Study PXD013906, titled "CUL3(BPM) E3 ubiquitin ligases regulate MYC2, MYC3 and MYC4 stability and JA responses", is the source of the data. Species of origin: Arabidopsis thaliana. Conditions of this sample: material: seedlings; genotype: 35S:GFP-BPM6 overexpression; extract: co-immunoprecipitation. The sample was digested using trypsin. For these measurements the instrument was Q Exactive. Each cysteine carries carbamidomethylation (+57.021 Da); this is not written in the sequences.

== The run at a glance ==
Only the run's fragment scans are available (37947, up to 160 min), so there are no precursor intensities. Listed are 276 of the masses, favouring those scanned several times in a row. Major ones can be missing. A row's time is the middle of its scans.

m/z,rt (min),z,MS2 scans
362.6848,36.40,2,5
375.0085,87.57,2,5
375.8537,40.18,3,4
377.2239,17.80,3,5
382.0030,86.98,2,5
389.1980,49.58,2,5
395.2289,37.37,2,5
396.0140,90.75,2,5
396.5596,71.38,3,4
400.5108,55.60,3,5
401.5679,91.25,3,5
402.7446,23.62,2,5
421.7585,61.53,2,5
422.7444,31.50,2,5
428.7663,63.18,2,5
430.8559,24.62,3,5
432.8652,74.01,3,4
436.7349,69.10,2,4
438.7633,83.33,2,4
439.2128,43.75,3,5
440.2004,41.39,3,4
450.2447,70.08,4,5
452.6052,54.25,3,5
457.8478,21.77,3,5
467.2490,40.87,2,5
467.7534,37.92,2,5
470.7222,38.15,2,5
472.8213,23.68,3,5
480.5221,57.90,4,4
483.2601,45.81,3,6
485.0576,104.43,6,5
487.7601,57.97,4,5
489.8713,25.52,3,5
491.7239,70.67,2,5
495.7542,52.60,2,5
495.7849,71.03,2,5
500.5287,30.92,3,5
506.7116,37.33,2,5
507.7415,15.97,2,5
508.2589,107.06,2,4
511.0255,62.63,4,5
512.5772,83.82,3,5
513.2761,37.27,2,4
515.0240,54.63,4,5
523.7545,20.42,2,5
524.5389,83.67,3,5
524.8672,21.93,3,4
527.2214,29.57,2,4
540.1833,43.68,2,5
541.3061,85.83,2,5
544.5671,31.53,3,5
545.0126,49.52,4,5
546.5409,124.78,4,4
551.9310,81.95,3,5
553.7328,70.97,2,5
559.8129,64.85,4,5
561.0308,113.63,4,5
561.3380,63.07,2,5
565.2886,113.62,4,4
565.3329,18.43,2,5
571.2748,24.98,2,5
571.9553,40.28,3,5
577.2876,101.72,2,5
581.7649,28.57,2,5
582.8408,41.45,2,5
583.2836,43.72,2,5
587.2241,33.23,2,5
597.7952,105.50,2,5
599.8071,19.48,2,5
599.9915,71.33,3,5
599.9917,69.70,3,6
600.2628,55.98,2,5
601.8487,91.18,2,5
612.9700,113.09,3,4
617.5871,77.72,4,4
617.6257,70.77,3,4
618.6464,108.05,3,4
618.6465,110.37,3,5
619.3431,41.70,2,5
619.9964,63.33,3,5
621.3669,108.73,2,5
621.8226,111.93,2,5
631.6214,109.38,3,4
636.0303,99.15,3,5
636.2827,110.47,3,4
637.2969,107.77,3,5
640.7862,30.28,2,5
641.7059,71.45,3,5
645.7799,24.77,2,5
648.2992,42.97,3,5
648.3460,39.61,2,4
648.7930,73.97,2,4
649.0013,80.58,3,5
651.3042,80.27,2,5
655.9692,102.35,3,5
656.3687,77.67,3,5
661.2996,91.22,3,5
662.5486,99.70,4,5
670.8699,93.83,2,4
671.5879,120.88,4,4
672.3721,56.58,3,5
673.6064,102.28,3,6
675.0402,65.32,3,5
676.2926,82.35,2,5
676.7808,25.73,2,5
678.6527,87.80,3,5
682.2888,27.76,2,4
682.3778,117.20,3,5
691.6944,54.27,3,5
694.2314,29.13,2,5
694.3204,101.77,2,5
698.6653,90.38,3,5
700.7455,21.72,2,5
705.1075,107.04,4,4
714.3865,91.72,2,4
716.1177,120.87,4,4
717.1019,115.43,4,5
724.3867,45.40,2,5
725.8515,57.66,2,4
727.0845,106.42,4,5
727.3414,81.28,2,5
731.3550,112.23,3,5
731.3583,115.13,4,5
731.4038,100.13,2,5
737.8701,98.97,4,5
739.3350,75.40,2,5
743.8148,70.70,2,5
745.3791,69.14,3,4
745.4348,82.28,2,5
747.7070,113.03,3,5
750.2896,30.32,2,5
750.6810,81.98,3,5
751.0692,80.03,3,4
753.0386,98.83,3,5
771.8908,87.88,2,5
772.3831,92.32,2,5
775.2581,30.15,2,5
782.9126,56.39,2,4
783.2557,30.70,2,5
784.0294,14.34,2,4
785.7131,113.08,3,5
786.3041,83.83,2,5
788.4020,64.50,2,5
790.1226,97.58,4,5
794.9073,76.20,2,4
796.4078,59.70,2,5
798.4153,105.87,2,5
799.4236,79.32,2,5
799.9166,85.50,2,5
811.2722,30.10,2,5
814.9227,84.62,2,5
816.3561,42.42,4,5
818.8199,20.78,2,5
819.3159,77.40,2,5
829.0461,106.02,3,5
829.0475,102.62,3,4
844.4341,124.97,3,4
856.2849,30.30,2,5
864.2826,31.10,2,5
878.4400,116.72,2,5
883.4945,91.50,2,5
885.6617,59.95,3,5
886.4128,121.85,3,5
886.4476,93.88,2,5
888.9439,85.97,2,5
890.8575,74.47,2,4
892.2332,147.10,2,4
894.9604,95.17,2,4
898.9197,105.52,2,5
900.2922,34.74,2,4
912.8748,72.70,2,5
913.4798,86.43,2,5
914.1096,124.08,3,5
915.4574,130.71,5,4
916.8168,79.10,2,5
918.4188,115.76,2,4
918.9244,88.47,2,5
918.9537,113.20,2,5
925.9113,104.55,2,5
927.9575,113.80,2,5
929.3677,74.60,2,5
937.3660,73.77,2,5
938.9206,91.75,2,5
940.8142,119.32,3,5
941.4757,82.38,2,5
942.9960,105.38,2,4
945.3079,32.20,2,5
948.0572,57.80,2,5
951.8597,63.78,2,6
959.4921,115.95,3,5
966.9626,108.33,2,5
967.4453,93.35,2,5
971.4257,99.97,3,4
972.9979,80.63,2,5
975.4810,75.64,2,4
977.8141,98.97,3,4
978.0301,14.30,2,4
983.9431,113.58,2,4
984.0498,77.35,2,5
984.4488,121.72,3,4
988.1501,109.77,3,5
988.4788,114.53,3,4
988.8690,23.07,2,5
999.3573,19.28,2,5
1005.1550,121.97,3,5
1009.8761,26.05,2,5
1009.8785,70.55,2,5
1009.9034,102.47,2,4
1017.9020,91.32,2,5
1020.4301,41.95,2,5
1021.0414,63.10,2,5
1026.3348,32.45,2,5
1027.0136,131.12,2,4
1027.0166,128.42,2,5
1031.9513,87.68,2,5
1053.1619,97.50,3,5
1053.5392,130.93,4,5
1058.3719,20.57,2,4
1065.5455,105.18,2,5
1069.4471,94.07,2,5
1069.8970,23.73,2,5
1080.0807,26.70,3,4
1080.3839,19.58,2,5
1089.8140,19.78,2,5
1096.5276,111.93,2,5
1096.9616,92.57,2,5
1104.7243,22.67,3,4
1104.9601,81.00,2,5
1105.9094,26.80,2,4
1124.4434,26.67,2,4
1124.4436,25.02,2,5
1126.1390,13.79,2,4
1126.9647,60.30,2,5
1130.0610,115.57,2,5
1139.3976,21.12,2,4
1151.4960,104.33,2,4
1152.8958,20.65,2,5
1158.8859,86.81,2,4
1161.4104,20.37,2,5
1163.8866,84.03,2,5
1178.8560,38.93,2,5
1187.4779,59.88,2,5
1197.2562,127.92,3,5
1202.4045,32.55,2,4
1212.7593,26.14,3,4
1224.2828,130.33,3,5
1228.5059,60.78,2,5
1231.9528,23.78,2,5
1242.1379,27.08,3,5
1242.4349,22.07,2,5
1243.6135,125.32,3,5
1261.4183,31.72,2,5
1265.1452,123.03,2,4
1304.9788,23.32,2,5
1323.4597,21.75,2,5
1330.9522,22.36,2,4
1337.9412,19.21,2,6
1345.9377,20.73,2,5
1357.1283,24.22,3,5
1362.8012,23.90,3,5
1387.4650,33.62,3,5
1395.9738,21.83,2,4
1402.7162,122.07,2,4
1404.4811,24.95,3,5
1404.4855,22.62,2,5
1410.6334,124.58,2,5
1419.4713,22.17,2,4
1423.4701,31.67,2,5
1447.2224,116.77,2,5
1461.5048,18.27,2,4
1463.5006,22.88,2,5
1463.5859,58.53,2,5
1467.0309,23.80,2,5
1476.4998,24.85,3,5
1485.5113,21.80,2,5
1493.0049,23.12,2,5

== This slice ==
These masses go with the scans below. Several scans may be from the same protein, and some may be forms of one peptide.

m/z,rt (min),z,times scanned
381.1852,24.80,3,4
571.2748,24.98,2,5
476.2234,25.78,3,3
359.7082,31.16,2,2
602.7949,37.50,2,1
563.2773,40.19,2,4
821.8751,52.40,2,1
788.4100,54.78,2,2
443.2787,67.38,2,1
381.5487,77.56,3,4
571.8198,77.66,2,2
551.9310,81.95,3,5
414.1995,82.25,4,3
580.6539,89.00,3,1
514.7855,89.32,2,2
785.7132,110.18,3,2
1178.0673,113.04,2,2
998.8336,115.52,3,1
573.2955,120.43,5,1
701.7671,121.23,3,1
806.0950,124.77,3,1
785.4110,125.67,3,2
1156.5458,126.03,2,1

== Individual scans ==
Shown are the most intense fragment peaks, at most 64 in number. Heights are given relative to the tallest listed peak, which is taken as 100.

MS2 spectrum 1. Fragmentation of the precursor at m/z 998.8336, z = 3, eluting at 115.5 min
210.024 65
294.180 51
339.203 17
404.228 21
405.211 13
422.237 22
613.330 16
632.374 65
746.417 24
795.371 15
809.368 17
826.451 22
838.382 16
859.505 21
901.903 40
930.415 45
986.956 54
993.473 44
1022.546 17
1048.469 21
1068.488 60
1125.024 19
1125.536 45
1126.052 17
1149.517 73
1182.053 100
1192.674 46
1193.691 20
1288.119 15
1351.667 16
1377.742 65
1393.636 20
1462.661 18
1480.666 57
Ion assignments: 1182.053 (b22^2+) | 1149.517 (b11) | 632.374 (y5) | 1377.742 (y12) | 1068.488 (b20^2+) | 1480.666 (b14) | 986.956 (b19^2+) | 294.180 (y2) | 1192.674 (y10) | 930.415 (b18^2+) | 901.903 (b17^2+) | 746.417 (y6) | 422.237 (y3) | 859.505 (y7) | 404.228 (y3-H2O) | 1048.469 (b10) | 1393.636 (b13) | 1125.024 (b21^2+) | 1462.661 (b14-H2O) | 339.203 (int PIQ) | 809.368 (b15^2+) | 405.211 (y3-NH3)
Best candidate: SGALSMTRDETPFSHGQGLYINPIQFK
Confidence in the match: firm, 99%
From: Lectin-like protein LEC (LEC, Q9LJR2)

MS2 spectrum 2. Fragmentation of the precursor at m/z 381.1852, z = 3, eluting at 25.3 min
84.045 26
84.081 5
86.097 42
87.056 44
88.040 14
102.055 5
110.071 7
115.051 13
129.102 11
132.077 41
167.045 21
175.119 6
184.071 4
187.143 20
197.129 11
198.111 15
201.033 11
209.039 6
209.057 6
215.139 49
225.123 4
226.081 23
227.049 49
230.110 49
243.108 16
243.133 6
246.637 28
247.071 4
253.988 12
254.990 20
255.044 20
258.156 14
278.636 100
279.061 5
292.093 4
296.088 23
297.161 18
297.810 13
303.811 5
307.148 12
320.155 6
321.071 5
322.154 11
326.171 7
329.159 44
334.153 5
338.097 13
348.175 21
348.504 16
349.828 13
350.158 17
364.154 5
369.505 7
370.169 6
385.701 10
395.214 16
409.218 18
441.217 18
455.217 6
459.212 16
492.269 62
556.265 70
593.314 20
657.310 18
Ion assignments: 278.636 (y4^2+) | 556.265 (y4) | 492.269 (y4-CH4SO) | 230.110 (y3^2+) | 87.056 (a1) | 329.159 (y5^2+) | 86.097 (L/I immonium) | 246.637 (y4-CH4SO^2+) | 84.045 (E-H2O immonium) | 226.081 (b2-NH3) | 593.314 (y5-CH4SO) | 657.310 (y5) | 297.161 (y5-CH4SO^2+) | 441.217 (y7-H2O^2+) | 243.108 (b2) | 459.212 (y3) | 395.214 (y3-CH4SO) | 198.111 (y3-CH4SO^2+) | 258.156 (y2-CH4SO) | 322.154 (y2) | 385.701 (y6^2+) | 110.071 (H immonium) | 320.155 (y5-H2O^2+) | 175.119 (y1) | 102.055 (E immonium)
Best candidate: NQEITPHM[+15.9949]R
Confidence in the match: firm, 99%
From: NAD(P)H-quinone oxidoreductase subunit 2 B, chloroplastic (ndhB2, P0CC33)

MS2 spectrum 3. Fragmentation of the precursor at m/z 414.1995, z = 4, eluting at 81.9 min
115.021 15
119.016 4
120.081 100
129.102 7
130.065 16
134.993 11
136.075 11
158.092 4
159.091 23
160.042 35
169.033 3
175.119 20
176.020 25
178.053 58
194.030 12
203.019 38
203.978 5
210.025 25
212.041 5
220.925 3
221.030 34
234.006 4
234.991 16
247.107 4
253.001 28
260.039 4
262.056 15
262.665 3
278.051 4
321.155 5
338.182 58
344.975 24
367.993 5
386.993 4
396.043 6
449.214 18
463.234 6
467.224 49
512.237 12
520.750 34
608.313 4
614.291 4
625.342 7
Ion assignments: 120.081 (F immonium) | 338.182 (y2) | 467.224 (y3) | 520.750 (b8^2+) | 159.091 (W immonium) | 175.119 (y1) | 449.214 (y3-H2O) | 512.237 (b8-NH3^2+) | 136.075 (Y immonium) | 625.342 (b5) | 463.234 (b7^2+) | 321.155 (y2-NH3) | 158.092 (y1-NH3) | 608.313 (b5-NH3) | 614.291 (y4)
Best candidate: KRNPEWNDFEYR
Confidence in the match: firm, 99%
From: NAD(P)H-quinone oxidoreductase subunit H, chloroplastic (ndhH, P56753)

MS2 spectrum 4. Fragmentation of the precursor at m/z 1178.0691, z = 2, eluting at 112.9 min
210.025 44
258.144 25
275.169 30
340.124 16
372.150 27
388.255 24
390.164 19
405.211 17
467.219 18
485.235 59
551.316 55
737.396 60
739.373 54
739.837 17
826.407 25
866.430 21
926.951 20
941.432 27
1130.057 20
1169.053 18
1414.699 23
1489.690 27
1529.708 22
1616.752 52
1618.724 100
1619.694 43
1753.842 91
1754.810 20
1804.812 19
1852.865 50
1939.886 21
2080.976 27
Ion assignments: none made
Best candidate: unidentified

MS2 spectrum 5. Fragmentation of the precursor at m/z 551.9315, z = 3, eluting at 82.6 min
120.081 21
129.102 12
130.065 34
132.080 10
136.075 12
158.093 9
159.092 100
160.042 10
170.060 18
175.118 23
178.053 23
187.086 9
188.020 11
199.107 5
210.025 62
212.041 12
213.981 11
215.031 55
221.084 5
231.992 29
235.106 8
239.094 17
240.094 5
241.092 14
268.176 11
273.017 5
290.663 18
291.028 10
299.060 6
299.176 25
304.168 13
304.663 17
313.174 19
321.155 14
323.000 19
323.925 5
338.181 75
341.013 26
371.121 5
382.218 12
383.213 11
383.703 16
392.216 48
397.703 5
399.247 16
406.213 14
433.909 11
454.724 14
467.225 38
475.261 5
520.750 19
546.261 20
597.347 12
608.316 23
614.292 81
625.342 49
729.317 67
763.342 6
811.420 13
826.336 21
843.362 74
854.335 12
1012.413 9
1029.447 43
Same neutral mass as scan 3, at another charge. Recurring here: scan 3's b5, b8^2+, y1, y2, y3 and y4.
Ion assignments: 159.092 (W immonium) | 614.292 (y4) | 338.181 (y2) | 843.362 (y6) | 729.317 (y5) | 625.342 (b5) | 1029.447 (y7) | 467.225 (y3) | 175.118 (y1) | 608.316 (b5-NH3) | 120.081 (F immonium) | 826.336 (y6-NH3) | 520.750 (b8^2+) | 313.174 (b5^2+) | 304.663 (b5-NH3^2+) | 399.247 (b3) | 321.155 (y2-NH3) | 406.213 (b6^2+) | 454.724 (b7-NH3^2+) | 304.168 (b5-H2O^2+) | 811.420 (b6) | 597.347 (a5) | 382.218 (b3-NH3) | 136.075 (Y immonium) | 268.176 (b2-NH3) | 158.093 (y1-NH3) | 1012.413 (y7-NH3) | 763.342 (y11^2+) | 397.703 (b6-NH3^2+)
Best candidate: KRNPEWNDFEYR
Confidence in the match: firm, 99%
From: NAD(P)H-quinone oxidoreductase subunit H, chloroplastic (ndhH, P56753)

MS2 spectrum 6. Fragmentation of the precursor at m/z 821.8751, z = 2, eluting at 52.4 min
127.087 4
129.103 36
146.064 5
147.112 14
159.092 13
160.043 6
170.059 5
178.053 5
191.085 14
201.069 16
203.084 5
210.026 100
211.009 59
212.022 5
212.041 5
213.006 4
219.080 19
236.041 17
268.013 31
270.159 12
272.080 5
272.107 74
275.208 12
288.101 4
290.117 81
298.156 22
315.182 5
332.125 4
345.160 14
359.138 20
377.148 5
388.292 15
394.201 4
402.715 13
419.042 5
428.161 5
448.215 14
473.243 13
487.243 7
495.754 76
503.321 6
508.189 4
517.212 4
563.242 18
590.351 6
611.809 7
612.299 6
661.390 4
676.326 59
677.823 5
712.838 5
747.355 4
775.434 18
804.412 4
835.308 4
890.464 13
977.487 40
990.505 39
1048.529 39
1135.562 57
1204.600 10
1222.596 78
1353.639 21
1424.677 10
Ion assignments: 290.117 (b3) | 1222.596 (y12) | 272.107 (b3-H2O) | 1135.562 (y11) | 977.487 (y9) | 1048.529 (y10) | 129.103 (y1-H2O) | 1353.639 (y13) | 219.080 (b2) | 775.434 (y7) | 201.069 (b2-H2O) | 388.292 (y3) | 147.112 (y1) | 191.085 (a2) | 890.464 (y8) | 275.208 (y2) | 1424.677 (y14) | 1204.600 (y12-H2O) | 611.809 (y12^2+) | 590.351 (y5) | 503.321 (y4) | 203.084 (int AM) | 712.838 (y14^2+) | 377.148 (int SAMS) | 747.355 (y15-H2O^2+) | 508.189 (b5) | 661.390 (y6)
Best candidate: MSAMSSASDNASDLKK
Confidence in the match: firm, 99%
From: ATP synthase gamma chain 1, chloroplastic (ATPC1, Q01908)

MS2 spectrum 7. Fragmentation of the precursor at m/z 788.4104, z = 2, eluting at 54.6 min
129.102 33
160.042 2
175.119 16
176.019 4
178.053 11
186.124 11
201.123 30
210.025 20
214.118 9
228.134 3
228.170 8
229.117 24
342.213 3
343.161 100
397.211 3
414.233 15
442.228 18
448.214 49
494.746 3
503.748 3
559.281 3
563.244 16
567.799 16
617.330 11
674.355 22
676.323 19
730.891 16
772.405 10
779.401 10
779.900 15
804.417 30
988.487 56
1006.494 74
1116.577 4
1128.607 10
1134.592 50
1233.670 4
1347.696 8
Ion assignments: 343.161 (b3) | 1006.494 (y8) | 988.487 (y8-H2O) | 1134.592 (y9) | 448.214 (y4) | 201.123 (a2) | 804.417 (y7) | 229.117 (b2) | 674.355 (y11^2+) | 676.323 (y6) | 442.228 (b4) | 567.799 (y9^2+) | 563.244 (y5) | 175.119 (y1) | 730.891 (y12^2+) | 779.900 (precursor-NH3^2+) | 414.233 (a4) | 186.124 (int NV-CO) | 617.330 (y10^2+) | 779.401 (precursor-H2O^2+) | 1128.607 (b9) | 772.405 (b6) | 214.118 (int NV) | 228.170 (int VK) | 1347.696 (y11) | 1233.670 (y10) | 1116.577 (y9-H2O) | 503.748 (y8^2+) | 494.746 (y8-H2O^2+) | 228.134 (int IN) | 559.281 (y9-NH3^2+) | 342.213 (int NVK)
Best candidate: DINVKW[+15.9949]KIDGSER
Confidence in the match: good, 90%

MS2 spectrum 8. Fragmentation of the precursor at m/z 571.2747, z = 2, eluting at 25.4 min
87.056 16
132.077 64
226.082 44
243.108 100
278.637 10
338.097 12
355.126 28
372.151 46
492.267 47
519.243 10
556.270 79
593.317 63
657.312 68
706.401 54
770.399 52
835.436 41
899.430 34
The same neutral mass as scan 2, at another charge and at about the same time. Recurring here: scan 2's b2, y4, y4^2+ and y5.
Ion assignments: 243.108 (b2) | 556.270 (y4) | 657.312 (y5) | 593.317 (y5-CH4SO) | 706.401 (y6-CH4SO) | 770.399 (y6) | 492.267 (y4-CH4SO) | 372.151 (b3) | 226.082 (b2-NH3) | 835.436 (y7-CH4SO) | 899.430 (y7) | 355.126 (b3-NH3) | 87.056 (a1) | 278.637 (y4^2+)
Best candidate: NQEITPHM[+15.9949]R
Confidence in the match: good, 95%
From: NAD(P)H-quinone oxidoreductase subunit 2 B, chloroplastic (ndhB2, P0CC33)

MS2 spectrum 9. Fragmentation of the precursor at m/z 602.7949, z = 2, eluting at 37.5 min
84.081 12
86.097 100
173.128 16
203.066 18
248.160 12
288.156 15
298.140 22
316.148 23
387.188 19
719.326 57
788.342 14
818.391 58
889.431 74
Ion assignments: 86.097 (L/I immonium) | 889.431 (y8) | 818.391 (y7) | 719.326 (y6) | 316.148 (b3) | 298.140 (b3-H2O) | 387.188 (b4) | 203.066 (b2) | 288.156 (a3) | 248.160 (y2) | 84.081 (K-NH3 immonium)
Best candidate: DSIAVNNQDTK
Confidence in the match: firm, 99%
From: Sodium/calcium exchanger NCL (NCL, Q8L636)

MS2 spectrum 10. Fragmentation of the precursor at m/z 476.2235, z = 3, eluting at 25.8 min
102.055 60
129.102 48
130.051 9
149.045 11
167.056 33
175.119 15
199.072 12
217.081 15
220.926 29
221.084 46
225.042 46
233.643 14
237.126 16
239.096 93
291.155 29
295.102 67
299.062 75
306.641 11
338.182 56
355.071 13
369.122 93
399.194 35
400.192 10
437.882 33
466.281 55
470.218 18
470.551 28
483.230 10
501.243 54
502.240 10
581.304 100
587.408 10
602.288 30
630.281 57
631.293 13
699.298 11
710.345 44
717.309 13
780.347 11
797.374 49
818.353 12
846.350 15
Ion assignments: 581.304 (y5) | 102.055 (E immonium) | 710.345 (y6) | 291.155 (y5^2+) | 470.551 (precursor-NH3^3+) | 470.218 (precursor-H2O^3+) | 175.119 (y1)
Best candidate: TTAQWEETFGTR
Confidence in the match: good, 90%
From: Glycine-rich domain-containing protein 1 (GRDP1, Q9ZQ47)

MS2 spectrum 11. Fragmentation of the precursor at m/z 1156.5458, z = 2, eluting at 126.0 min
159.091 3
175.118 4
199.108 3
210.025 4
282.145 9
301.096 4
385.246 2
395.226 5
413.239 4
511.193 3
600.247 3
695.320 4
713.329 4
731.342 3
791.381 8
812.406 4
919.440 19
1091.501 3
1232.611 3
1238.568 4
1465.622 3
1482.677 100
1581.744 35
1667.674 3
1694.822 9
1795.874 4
Ion assignments: 1482.677 (y12) | 1581.744 (y13) | 919.440 (y7) | 1694.822 (y14) | 791.381 (y6) | 413.239 (int PTTI) | 713.329 (b7-H2O) | 1238.568 (y10) | 175.118 (y1) | 301.096 (b3-H2O) | 812.406 (b8-H2O) | 1795.874 (y15) | 1091.501 (y9) | 731.342 (b7) | 159.091 (W immonium) | 600.247 (b6-H2O) | 199.108 (int PT)
Best candidate: ASCPTTIVPFFGDQPFWGER
Confidence in the match: good, 90%
From: Sterol 3-beta-glucosyltransferase UGT80A2 (UGT80A2, Q9M8Z7)

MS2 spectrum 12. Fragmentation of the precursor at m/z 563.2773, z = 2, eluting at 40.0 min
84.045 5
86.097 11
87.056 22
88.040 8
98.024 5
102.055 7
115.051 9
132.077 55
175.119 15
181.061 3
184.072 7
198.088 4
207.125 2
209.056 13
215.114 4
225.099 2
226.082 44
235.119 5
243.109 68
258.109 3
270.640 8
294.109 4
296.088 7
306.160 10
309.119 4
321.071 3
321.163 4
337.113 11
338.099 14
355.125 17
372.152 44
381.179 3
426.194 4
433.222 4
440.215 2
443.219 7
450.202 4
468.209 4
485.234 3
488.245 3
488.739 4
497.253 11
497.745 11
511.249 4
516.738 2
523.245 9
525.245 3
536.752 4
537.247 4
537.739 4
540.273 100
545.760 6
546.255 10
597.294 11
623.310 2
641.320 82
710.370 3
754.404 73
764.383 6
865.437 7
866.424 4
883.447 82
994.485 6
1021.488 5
Against scan 2, the neutral mass is about 15.99 Da lighter. Shared peaks include scan 2's b2 and y1. Moved by the same mass, divided by the ion's charge: scan 2's y2 to 306.160, y3 to 443.219, y4 to 540.273, y4^2+ to 270.640, y5 to 641.320.
Ion assignments: 540.273 (y4) | 883.447 (y7) | 641.320 (y5) | 754.404 (y6) | 243.109 (b2) | 372.152 (b3) | 226.082 (b2-NH3) | 87.056 (a1) | 355.125 (b3-NH3) | 175.119 (y1) | 497.253 (y8-H2O^2+) | 86.097 (L/I immonium) | 497.745 (y8-NH3^2+) | 306.160 (y2) | 523.245 (y4-NH3) | 270.640 (y4^2+) | 865.437 (y7-H2O) | 102.055 (E immonium) | 443.219 (y3) | 994.485 (y8-NH3) | 84.045 (E-H2O immonium) | 235.119 (int PH) | 426.194 (y3-NH3) | 866.424 (y7-NH3) | 468.209 (b4-NH3) | 215.114 (a2) | 433.222 (y7-H2O^2+) | 321.163 (y5^2+) | 485.234 (b4) | 258.109 (int QE) | 225.099 (b2-H2O) | 207.125 (int PH-CO) | 623.310 (y5-H2O)
Best candidate: NQEITPHMR
Confidence in the match: firm, 99%
From: NAD(P)H-quinone oxidoreductase subunit 2 B, chloroplastic (ndhB2, P0CC33)

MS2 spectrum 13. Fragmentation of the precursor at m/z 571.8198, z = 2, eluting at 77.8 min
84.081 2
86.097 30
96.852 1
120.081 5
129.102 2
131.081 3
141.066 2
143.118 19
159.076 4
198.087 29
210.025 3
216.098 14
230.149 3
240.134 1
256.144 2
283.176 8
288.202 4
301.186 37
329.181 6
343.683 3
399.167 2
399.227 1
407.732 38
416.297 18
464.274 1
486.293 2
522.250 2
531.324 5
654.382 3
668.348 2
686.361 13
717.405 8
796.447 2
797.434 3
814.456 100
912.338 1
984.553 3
Ion assignments: 814.456 (y6) | 407.732 (y6^2+) | 301.186 (a4) | 86.097 (L/I immonium) | 198.087 (b3-H2O) | 416.297 (y3) | 216.098 (b3) | 717.405 (y5) | 329.181 (b4) | 531.324 (y4) | 159.076 (b2) | 797.434 (y6-NH3) | 984.553 (y8) | 131.081 (a2) | 668.348 (int PWDLR) | 129.102 (y1-H2O) | 399.167 (int PWD) | 141.066 (b2-H2O) | 84.081 (K-NH3 immonium) | 796.447 (y6-H2O) | 464.274 (y7^2+)
Best candidate: ASGIPWDLRK
Confidence in the match: firm, 99%
From: NAD(P)H-quinone oxidoreductase subunit H, chloroplastic (ndhH, P56753)

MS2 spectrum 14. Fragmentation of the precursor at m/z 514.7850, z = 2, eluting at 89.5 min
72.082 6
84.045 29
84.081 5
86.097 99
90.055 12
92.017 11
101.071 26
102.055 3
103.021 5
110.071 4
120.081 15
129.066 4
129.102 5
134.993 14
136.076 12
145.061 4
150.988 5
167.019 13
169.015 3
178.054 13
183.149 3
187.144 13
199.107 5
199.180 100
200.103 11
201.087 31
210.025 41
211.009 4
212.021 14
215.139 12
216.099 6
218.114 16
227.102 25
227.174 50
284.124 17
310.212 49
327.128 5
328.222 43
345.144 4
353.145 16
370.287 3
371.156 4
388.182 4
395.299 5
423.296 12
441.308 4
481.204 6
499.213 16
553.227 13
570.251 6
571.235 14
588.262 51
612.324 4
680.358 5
Ion assignments: 199.180 (a2) | 86.097 (L/I immonium) | 588.262 (y6) | 227.174 (b2) | 310.212 (b3-H2O) | 328.222 (b3) | 201.087 (y2-NH3) | 84.045 (E-H2O immonium) | 101.071 (Q immonium) | 227.102 (int PE) | 284.124 (int PEG) | 218.114 (y2) | 499.213 (int PEGSQ) | 571.235 (y6-NH3) | 187.144 (int IT-CO) | 90.055 (y1) | 423.296 (b4-H2O) | 215.139 (int IT) | 200.103 (y2-H2O) | 570.251 (y6-H2O) | 216.099 (int SQ) | 199.107 (int PE-CO) | 145.061 (int GS) | 441.308 (b4) | 371.156 (int PEGS) | 345.144 (y4-NH3) | 102.055 (E immonium)
Best candidate: LITLPEGSQA
Confidence in the match: firm, 99%
From: PGR5-like protein 1A, chloroplastic (PGRL1A, Q8H112)

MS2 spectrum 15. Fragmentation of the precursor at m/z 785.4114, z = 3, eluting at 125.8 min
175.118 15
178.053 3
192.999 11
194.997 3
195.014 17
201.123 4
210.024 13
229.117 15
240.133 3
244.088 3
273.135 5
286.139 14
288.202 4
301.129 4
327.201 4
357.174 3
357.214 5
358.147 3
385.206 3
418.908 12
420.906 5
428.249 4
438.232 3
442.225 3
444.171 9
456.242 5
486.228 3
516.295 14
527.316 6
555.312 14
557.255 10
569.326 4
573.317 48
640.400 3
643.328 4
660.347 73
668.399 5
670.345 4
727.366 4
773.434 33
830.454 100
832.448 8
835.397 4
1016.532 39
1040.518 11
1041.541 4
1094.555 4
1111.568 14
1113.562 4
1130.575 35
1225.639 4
Ion assignments: 830.454 (y8) | 660.347 (y6) | 573.317 (y5) | 1016.532 (y9) | 1130.575 (y10) | 773.434 (y7) | 175.118 (y1) | 229.117 (b2) | 286.139 (b3) | 1111.568 (b12) | 516.295 (y4) | 555.312 (b6) | 1040.518 (b11) | 527.316 (a6) | 273.135 (int NW-CO) | 357.214 (a4) | 668.399 (b7) | 1225.639 (y11-H2O) | 327.201 (int GVGI) | 835.397 (y16-NH3^2+) | 301.129 (int NW) | 201.123 (a2) | 643.328 (y6-NH3) | 288.202 (y2) | 640.400 (a7) | 442.225 (b5) | 385.206 (b4) | 357.174 (int IGGE)
Best candidate: VEGVGIIGGEEAINWGLSGPMLR
Confidence in the match: firm, 99%
From: NAD(P)H-quinone oxidoreductase subunit H, chloroplastic (ndhH, P56753)

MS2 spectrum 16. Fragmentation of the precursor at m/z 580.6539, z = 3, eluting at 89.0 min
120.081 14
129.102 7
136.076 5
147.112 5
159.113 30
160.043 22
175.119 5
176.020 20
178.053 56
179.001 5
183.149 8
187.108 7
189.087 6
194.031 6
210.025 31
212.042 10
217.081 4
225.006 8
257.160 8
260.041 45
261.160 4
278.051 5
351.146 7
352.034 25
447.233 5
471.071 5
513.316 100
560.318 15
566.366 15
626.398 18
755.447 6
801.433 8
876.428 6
Ion assignments: 513.316 (y4) | 626.398 (y5) | 560.318 (b5) | 120.081 (F immonium) | 257.160 (y4^2+) | 801.433 (b8) | 755.447 (y6) | 175.119 (y1) | 447.233 (b4)
Best candidate: NKGFLPSGPSEIPIQR
Confidence in the match: good, 90%
From: Sterol 3-beta-glucosyltransferase UGT80A2 (UGT80A2, Q9M8Z7)

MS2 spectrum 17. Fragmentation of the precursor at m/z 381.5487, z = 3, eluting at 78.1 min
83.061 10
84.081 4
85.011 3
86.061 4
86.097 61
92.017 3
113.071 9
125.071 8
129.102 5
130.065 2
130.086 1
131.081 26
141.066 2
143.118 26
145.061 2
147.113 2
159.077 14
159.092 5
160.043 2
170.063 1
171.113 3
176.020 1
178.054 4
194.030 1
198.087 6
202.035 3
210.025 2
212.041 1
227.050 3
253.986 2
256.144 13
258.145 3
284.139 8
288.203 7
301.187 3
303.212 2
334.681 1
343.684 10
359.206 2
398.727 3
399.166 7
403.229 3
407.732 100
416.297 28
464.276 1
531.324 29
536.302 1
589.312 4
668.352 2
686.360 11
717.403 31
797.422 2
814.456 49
Same neutral mass as scan 13, in a different charge state and at about the same time. The peaks in common include that scan's b2, y3, y4, y5, y6, y6^2+ and y7^2+.
Ion assignments: 407.732 (y6^2+) | 86.097 (L/I immonium) | 814.456 (y6) | 717.403 (y5) | 531.324 (y4) | 416.297 (y3) | 131.081 (a2) | 143.118 (int GI-CO) | 159.077 (b2) | 256.144 (int PW-CO) | 284.139 (int PW) | 399.166 (int PWD) | 198.087 (b3-H2O) | 159.092 (W immonium) | 129.102 (y1-H2O) | 84.081 (K-NH3 immonium) | 398.727 (y6-H2O^2+) | 258.145 (int SGI) | 171.113 (int GI) | 145.061 (int SG) | 359.206 (y5^2+) | 141.066 (b2-H2O) | 303.212 (y2) | 797.422 (y6-NH3) | 668.352 (int PWDLR) | 147.113 (y1) | 464.276 (y7^2+) | 130.086 (y1-NH3) | 536.302 (y9^2+)
Best candidate: ASGIPWDLRK
Confidence in the match: firm, 99%
From: NAD(P)H-quinone oxidoreductase subunit H, chloroplastic (ndhH, P56753)

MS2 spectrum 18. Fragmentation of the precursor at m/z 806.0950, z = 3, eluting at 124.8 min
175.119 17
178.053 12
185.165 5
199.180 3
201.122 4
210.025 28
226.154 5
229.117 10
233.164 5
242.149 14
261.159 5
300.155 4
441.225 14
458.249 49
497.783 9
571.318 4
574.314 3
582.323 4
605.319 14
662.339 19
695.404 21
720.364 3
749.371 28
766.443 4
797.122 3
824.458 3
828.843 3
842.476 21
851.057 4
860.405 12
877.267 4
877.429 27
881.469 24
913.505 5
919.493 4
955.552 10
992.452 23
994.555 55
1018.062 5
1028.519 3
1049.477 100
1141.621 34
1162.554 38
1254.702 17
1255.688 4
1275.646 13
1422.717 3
Ion assignments: 1049.477 (y9) | 994.555 (b10) | 458.249 (y3) | 1162.554 (y10) | 1141.621 (b11) | 749.371 (y6) | 877.429 (y7) | 881.469 (b9) | 992.452 (y8) | 662.339 (y5) | 175.119 (y1) | 1254.702 (b12) | 605.319 (y4) | 441.225 (y3-NH3) | 1275.646 (y11) | 860.405 (y7-NH3) | 229.117 (b2) | 497.783 (b10^2+) | 233.164 (int IF-CO) | 226.154 (int PK) | 261.159 (int IF) | 582.323 (b6) | 300.155 (b3) | 571.318 (b11^2+) | 201.122 (a2) | 1422.717 (y12)
Best candidate: VEAPKGELGIFLIGDQSGFPWR
Confidence in the match: firm, 98%
From: NAD(P)H-quinone oxidoreductase subunit H, chloroplastic (ndhH, P56753)

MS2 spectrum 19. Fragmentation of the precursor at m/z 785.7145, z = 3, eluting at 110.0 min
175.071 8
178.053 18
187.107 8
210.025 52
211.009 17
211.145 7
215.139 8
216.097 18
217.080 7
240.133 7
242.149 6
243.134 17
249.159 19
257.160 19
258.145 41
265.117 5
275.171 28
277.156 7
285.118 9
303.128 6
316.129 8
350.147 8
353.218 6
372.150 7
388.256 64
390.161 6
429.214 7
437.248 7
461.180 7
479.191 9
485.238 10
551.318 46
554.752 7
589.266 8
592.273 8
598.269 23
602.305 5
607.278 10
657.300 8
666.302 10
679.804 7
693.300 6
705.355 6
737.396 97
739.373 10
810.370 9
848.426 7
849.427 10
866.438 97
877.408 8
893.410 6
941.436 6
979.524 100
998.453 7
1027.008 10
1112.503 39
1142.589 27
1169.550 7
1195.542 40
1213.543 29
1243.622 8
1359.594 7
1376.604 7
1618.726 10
Ion assignments: none made
Best candidate: no peptide assigned

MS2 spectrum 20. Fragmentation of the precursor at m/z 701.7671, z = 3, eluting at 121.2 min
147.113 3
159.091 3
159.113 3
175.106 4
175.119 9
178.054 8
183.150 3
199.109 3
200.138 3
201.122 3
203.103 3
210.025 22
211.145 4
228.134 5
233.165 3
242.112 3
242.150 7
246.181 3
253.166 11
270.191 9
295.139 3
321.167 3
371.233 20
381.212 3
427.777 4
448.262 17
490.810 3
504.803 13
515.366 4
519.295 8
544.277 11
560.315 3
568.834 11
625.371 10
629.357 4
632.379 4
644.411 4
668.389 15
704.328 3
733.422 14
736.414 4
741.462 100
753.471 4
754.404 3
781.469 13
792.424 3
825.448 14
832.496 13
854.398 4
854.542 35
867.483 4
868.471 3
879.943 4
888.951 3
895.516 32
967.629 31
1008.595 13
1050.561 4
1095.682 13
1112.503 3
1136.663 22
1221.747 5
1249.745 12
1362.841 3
Ion assignments: 741.462 (y6) | 854.542 (y7) | 895.516 (b8) | 967.629 (y8) | 1136.663 (b10) | 371.233 (y6^2+) | 448.262 (b8^2+) | 668.389 (b6) | 504.803 (b9^2+) | 1008.595 (b9) | 1095.682 (y9) | 781.469 (b7) | 1249.745 (b11) | 568.834 (b10^2+) | 253.166 (b2-NH3) | 625.371 (b11^2+) | 175.119 (y1) | 270.191 (b2) | 242.150 (int LQ) | 1221.747 (a11) | 228.134 (int IN) | 515.366 (y4) | 211.145 (int LP) | 644.411 (y5) | 427.777 (y7^2+) | 183.150 (int LP-CO) | 200.138 (int IN-CO) | 1362.841 (b12) | 560.315 (b10-NH3^2+)
Best candidate: IRPPGFINLQILPELVKR
Confidence in the match: firm, 99%
From: NAD(P)H-quinone oxidoreductase subunit H, chloroplastic (ndhH, P56753)

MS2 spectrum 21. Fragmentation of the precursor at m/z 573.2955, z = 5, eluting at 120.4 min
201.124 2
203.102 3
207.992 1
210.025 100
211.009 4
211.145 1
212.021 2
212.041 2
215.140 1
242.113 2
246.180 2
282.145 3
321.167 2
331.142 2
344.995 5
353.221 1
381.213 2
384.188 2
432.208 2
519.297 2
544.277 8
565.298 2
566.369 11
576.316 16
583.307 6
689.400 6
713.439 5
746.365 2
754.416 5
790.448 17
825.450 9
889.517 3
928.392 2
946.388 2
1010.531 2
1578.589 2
Ion assignments: 790.448 (y7) | 576.316 (y5) | 544.277 (int PPSVY) | 689.400 (y6) | 583.307 (b6) | 889.517 (y8) | 203.102 (b2) | 282.145 (b3-H2O) | 331.142 (int LGC) | 381.213 (int PPSV) | 519.297 (y4) | 384.188 (int PGSAA) | 746.365 (b7) | 242.113 (int PGS) | 565.298 (b6-H2O) | 246.180 (y2)
Best candidate: TTPPSVYPLAPGSAAQTN[+0.9840]SMVTLGCLVK picked at isotope +1
Confidence in the match: fair, 65%
Other candidates: TTPPSVYPLAPGSAAQ[+0.9840]TNSMVTLGCLVK picked at isotope +1 (speculative, 15%); TTPPSVYPLAPGSAAQTNSMVTLGCLVK picked at isotope +2 (speculative, 5%)

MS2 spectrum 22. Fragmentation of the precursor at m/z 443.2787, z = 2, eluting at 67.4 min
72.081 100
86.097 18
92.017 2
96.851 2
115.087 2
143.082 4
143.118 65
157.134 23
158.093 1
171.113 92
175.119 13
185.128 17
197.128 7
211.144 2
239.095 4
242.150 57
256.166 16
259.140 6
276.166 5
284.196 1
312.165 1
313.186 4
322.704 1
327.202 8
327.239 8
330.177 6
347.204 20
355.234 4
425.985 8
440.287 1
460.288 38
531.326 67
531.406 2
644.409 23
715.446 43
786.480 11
Ion assignments: 72.081 (V immonium) | 171.113 (b2) | 531.326 (y5) | 143.118 (a2) | 242.150 (b3) | 715.446 (y7) | 460.288 (y4) | 644.409 (y6) | 157.134 (int AL-CO) | 347.204 (y3) | 86.097 (L/I immonium) | 185.128 (int AL) | 256.166 (int AAL) | 175.119 (y1) | 786.480 (y8) | 327.239 (a4) | 327.202 (int AALA) | 330.177 (y3-NH3) | 259.140 (y2-NH3) | 276.166 (y2) | 143.082 (int AA) | 355.234 (b4) | 115.087 (int AA-CO) | 158.093 (y1-NH3)
Best candidate: VAALALATR
Confidence in the match: firm, 99%
From: NAD(P)H-quinone oxidoreductase subunit 2 B, chloroplastic (ndhB2, P0CC33)

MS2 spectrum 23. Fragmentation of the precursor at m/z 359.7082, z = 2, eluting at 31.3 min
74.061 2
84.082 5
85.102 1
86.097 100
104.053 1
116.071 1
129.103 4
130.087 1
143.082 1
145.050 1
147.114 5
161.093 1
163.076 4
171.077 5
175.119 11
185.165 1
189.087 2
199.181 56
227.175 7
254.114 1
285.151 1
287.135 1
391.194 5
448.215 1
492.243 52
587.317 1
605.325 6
Ion assignments: 86.097 (L/I immonium) | 199.181 (a2) | 492.243 (y6) | 227.175 (b2) | 605.325 (y7) | 84.082 (K-NH3 immonium) | 147.114 (y1) | 129.103 (y1-H2O) | 587.317 (y7-H2O) | 130.087 (y1-NH3)
Best candidate: ILGGSSGK
Confidence in the match: tentative, 40%
Other candidates: ILNSGSK (speculative, 15%)
From: Uncharacterized protein (C24_LOCUS17852, A0A5S9XS05), if the peptide is right

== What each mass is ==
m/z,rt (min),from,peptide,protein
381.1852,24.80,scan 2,NQEITPHM[+15.9949]R,ndhB2
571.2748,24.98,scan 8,NQEITPHM[+15.9949]R,ndhB2
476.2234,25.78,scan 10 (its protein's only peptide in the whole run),TTAQWEETFGTR,GRDP1 (rests on one peptide)
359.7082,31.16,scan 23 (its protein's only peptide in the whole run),ILGGSSGK (only a guess),"Uncharacterized protein (A0A5S9XS05), if the peptide is right (rests on one peptide)"
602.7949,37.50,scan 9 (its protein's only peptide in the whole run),DSIAVNNQDTK,NCL (rests on one peptide)
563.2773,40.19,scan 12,NQEITPHMR,ndhB2
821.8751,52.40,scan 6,MSAMSSASDNASDLKK,ATPC1
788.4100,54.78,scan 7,DINVKW[+15.9949]KIDGSER,-
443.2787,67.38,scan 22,VAALALATR,ndhB2
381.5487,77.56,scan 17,ASGIPWDLRK,ndhH
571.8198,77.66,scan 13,ASGIPWDLRK,ndhH
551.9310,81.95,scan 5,KRNPEWNDFEYR,ndhH
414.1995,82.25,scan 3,KRNPEWNDFEYR,ndhH
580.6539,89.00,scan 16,NKGFLPSGPSEIPIQR,UGT80A2
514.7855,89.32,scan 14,LITLPEGSQA,PGRL1A
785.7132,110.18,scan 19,not assigned,-
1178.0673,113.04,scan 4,not assigned,-
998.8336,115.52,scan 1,SGALSMTRDETPFSHGQGLYINPIQFK,LEC
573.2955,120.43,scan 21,TTPPSVYPLAPGSAAQTN[+0.9840]SMVTLGCLVK picked at isotope +1 (uncertain),-
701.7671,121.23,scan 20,IRPPGFINLQILPELVKR,ndhH
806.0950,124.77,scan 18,VEAPKGELGIFLIGDQSGFPWR,ndhH
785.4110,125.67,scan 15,VEGVGIIGGEEAINWGLSGPMLR,ndhH
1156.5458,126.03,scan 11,ASCPTTIVPFFGDQPFWGER,UGT80A2

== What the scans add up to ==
- Scans 2, 8, 12 and 22: 2 peptides of NAD(P)H-quinone oxidoreductase subunit 2 B, chloroplastic (ndhB2, P0CC33). These scans cover residues 274-282 and 459-467 of its 512 residues.
- Scans 3, 5, 13, 15, 17, 18 and 20: 5 peptides of NAD(P)H-quinone oxidoreductase subunit H, chloroplastic (ndhH, P56753). These scans cover residues 203-235, 298-309, 330-351 and 354-371 of its 393 residues.
- Scans 11 and 16: 2 peptides of Sterol 3-beta-glucosyltransferase UGT80A2 (UGT80A2, Q9M8Z7). These scans cover residues 259-274 and 530-549 of its 637 residues.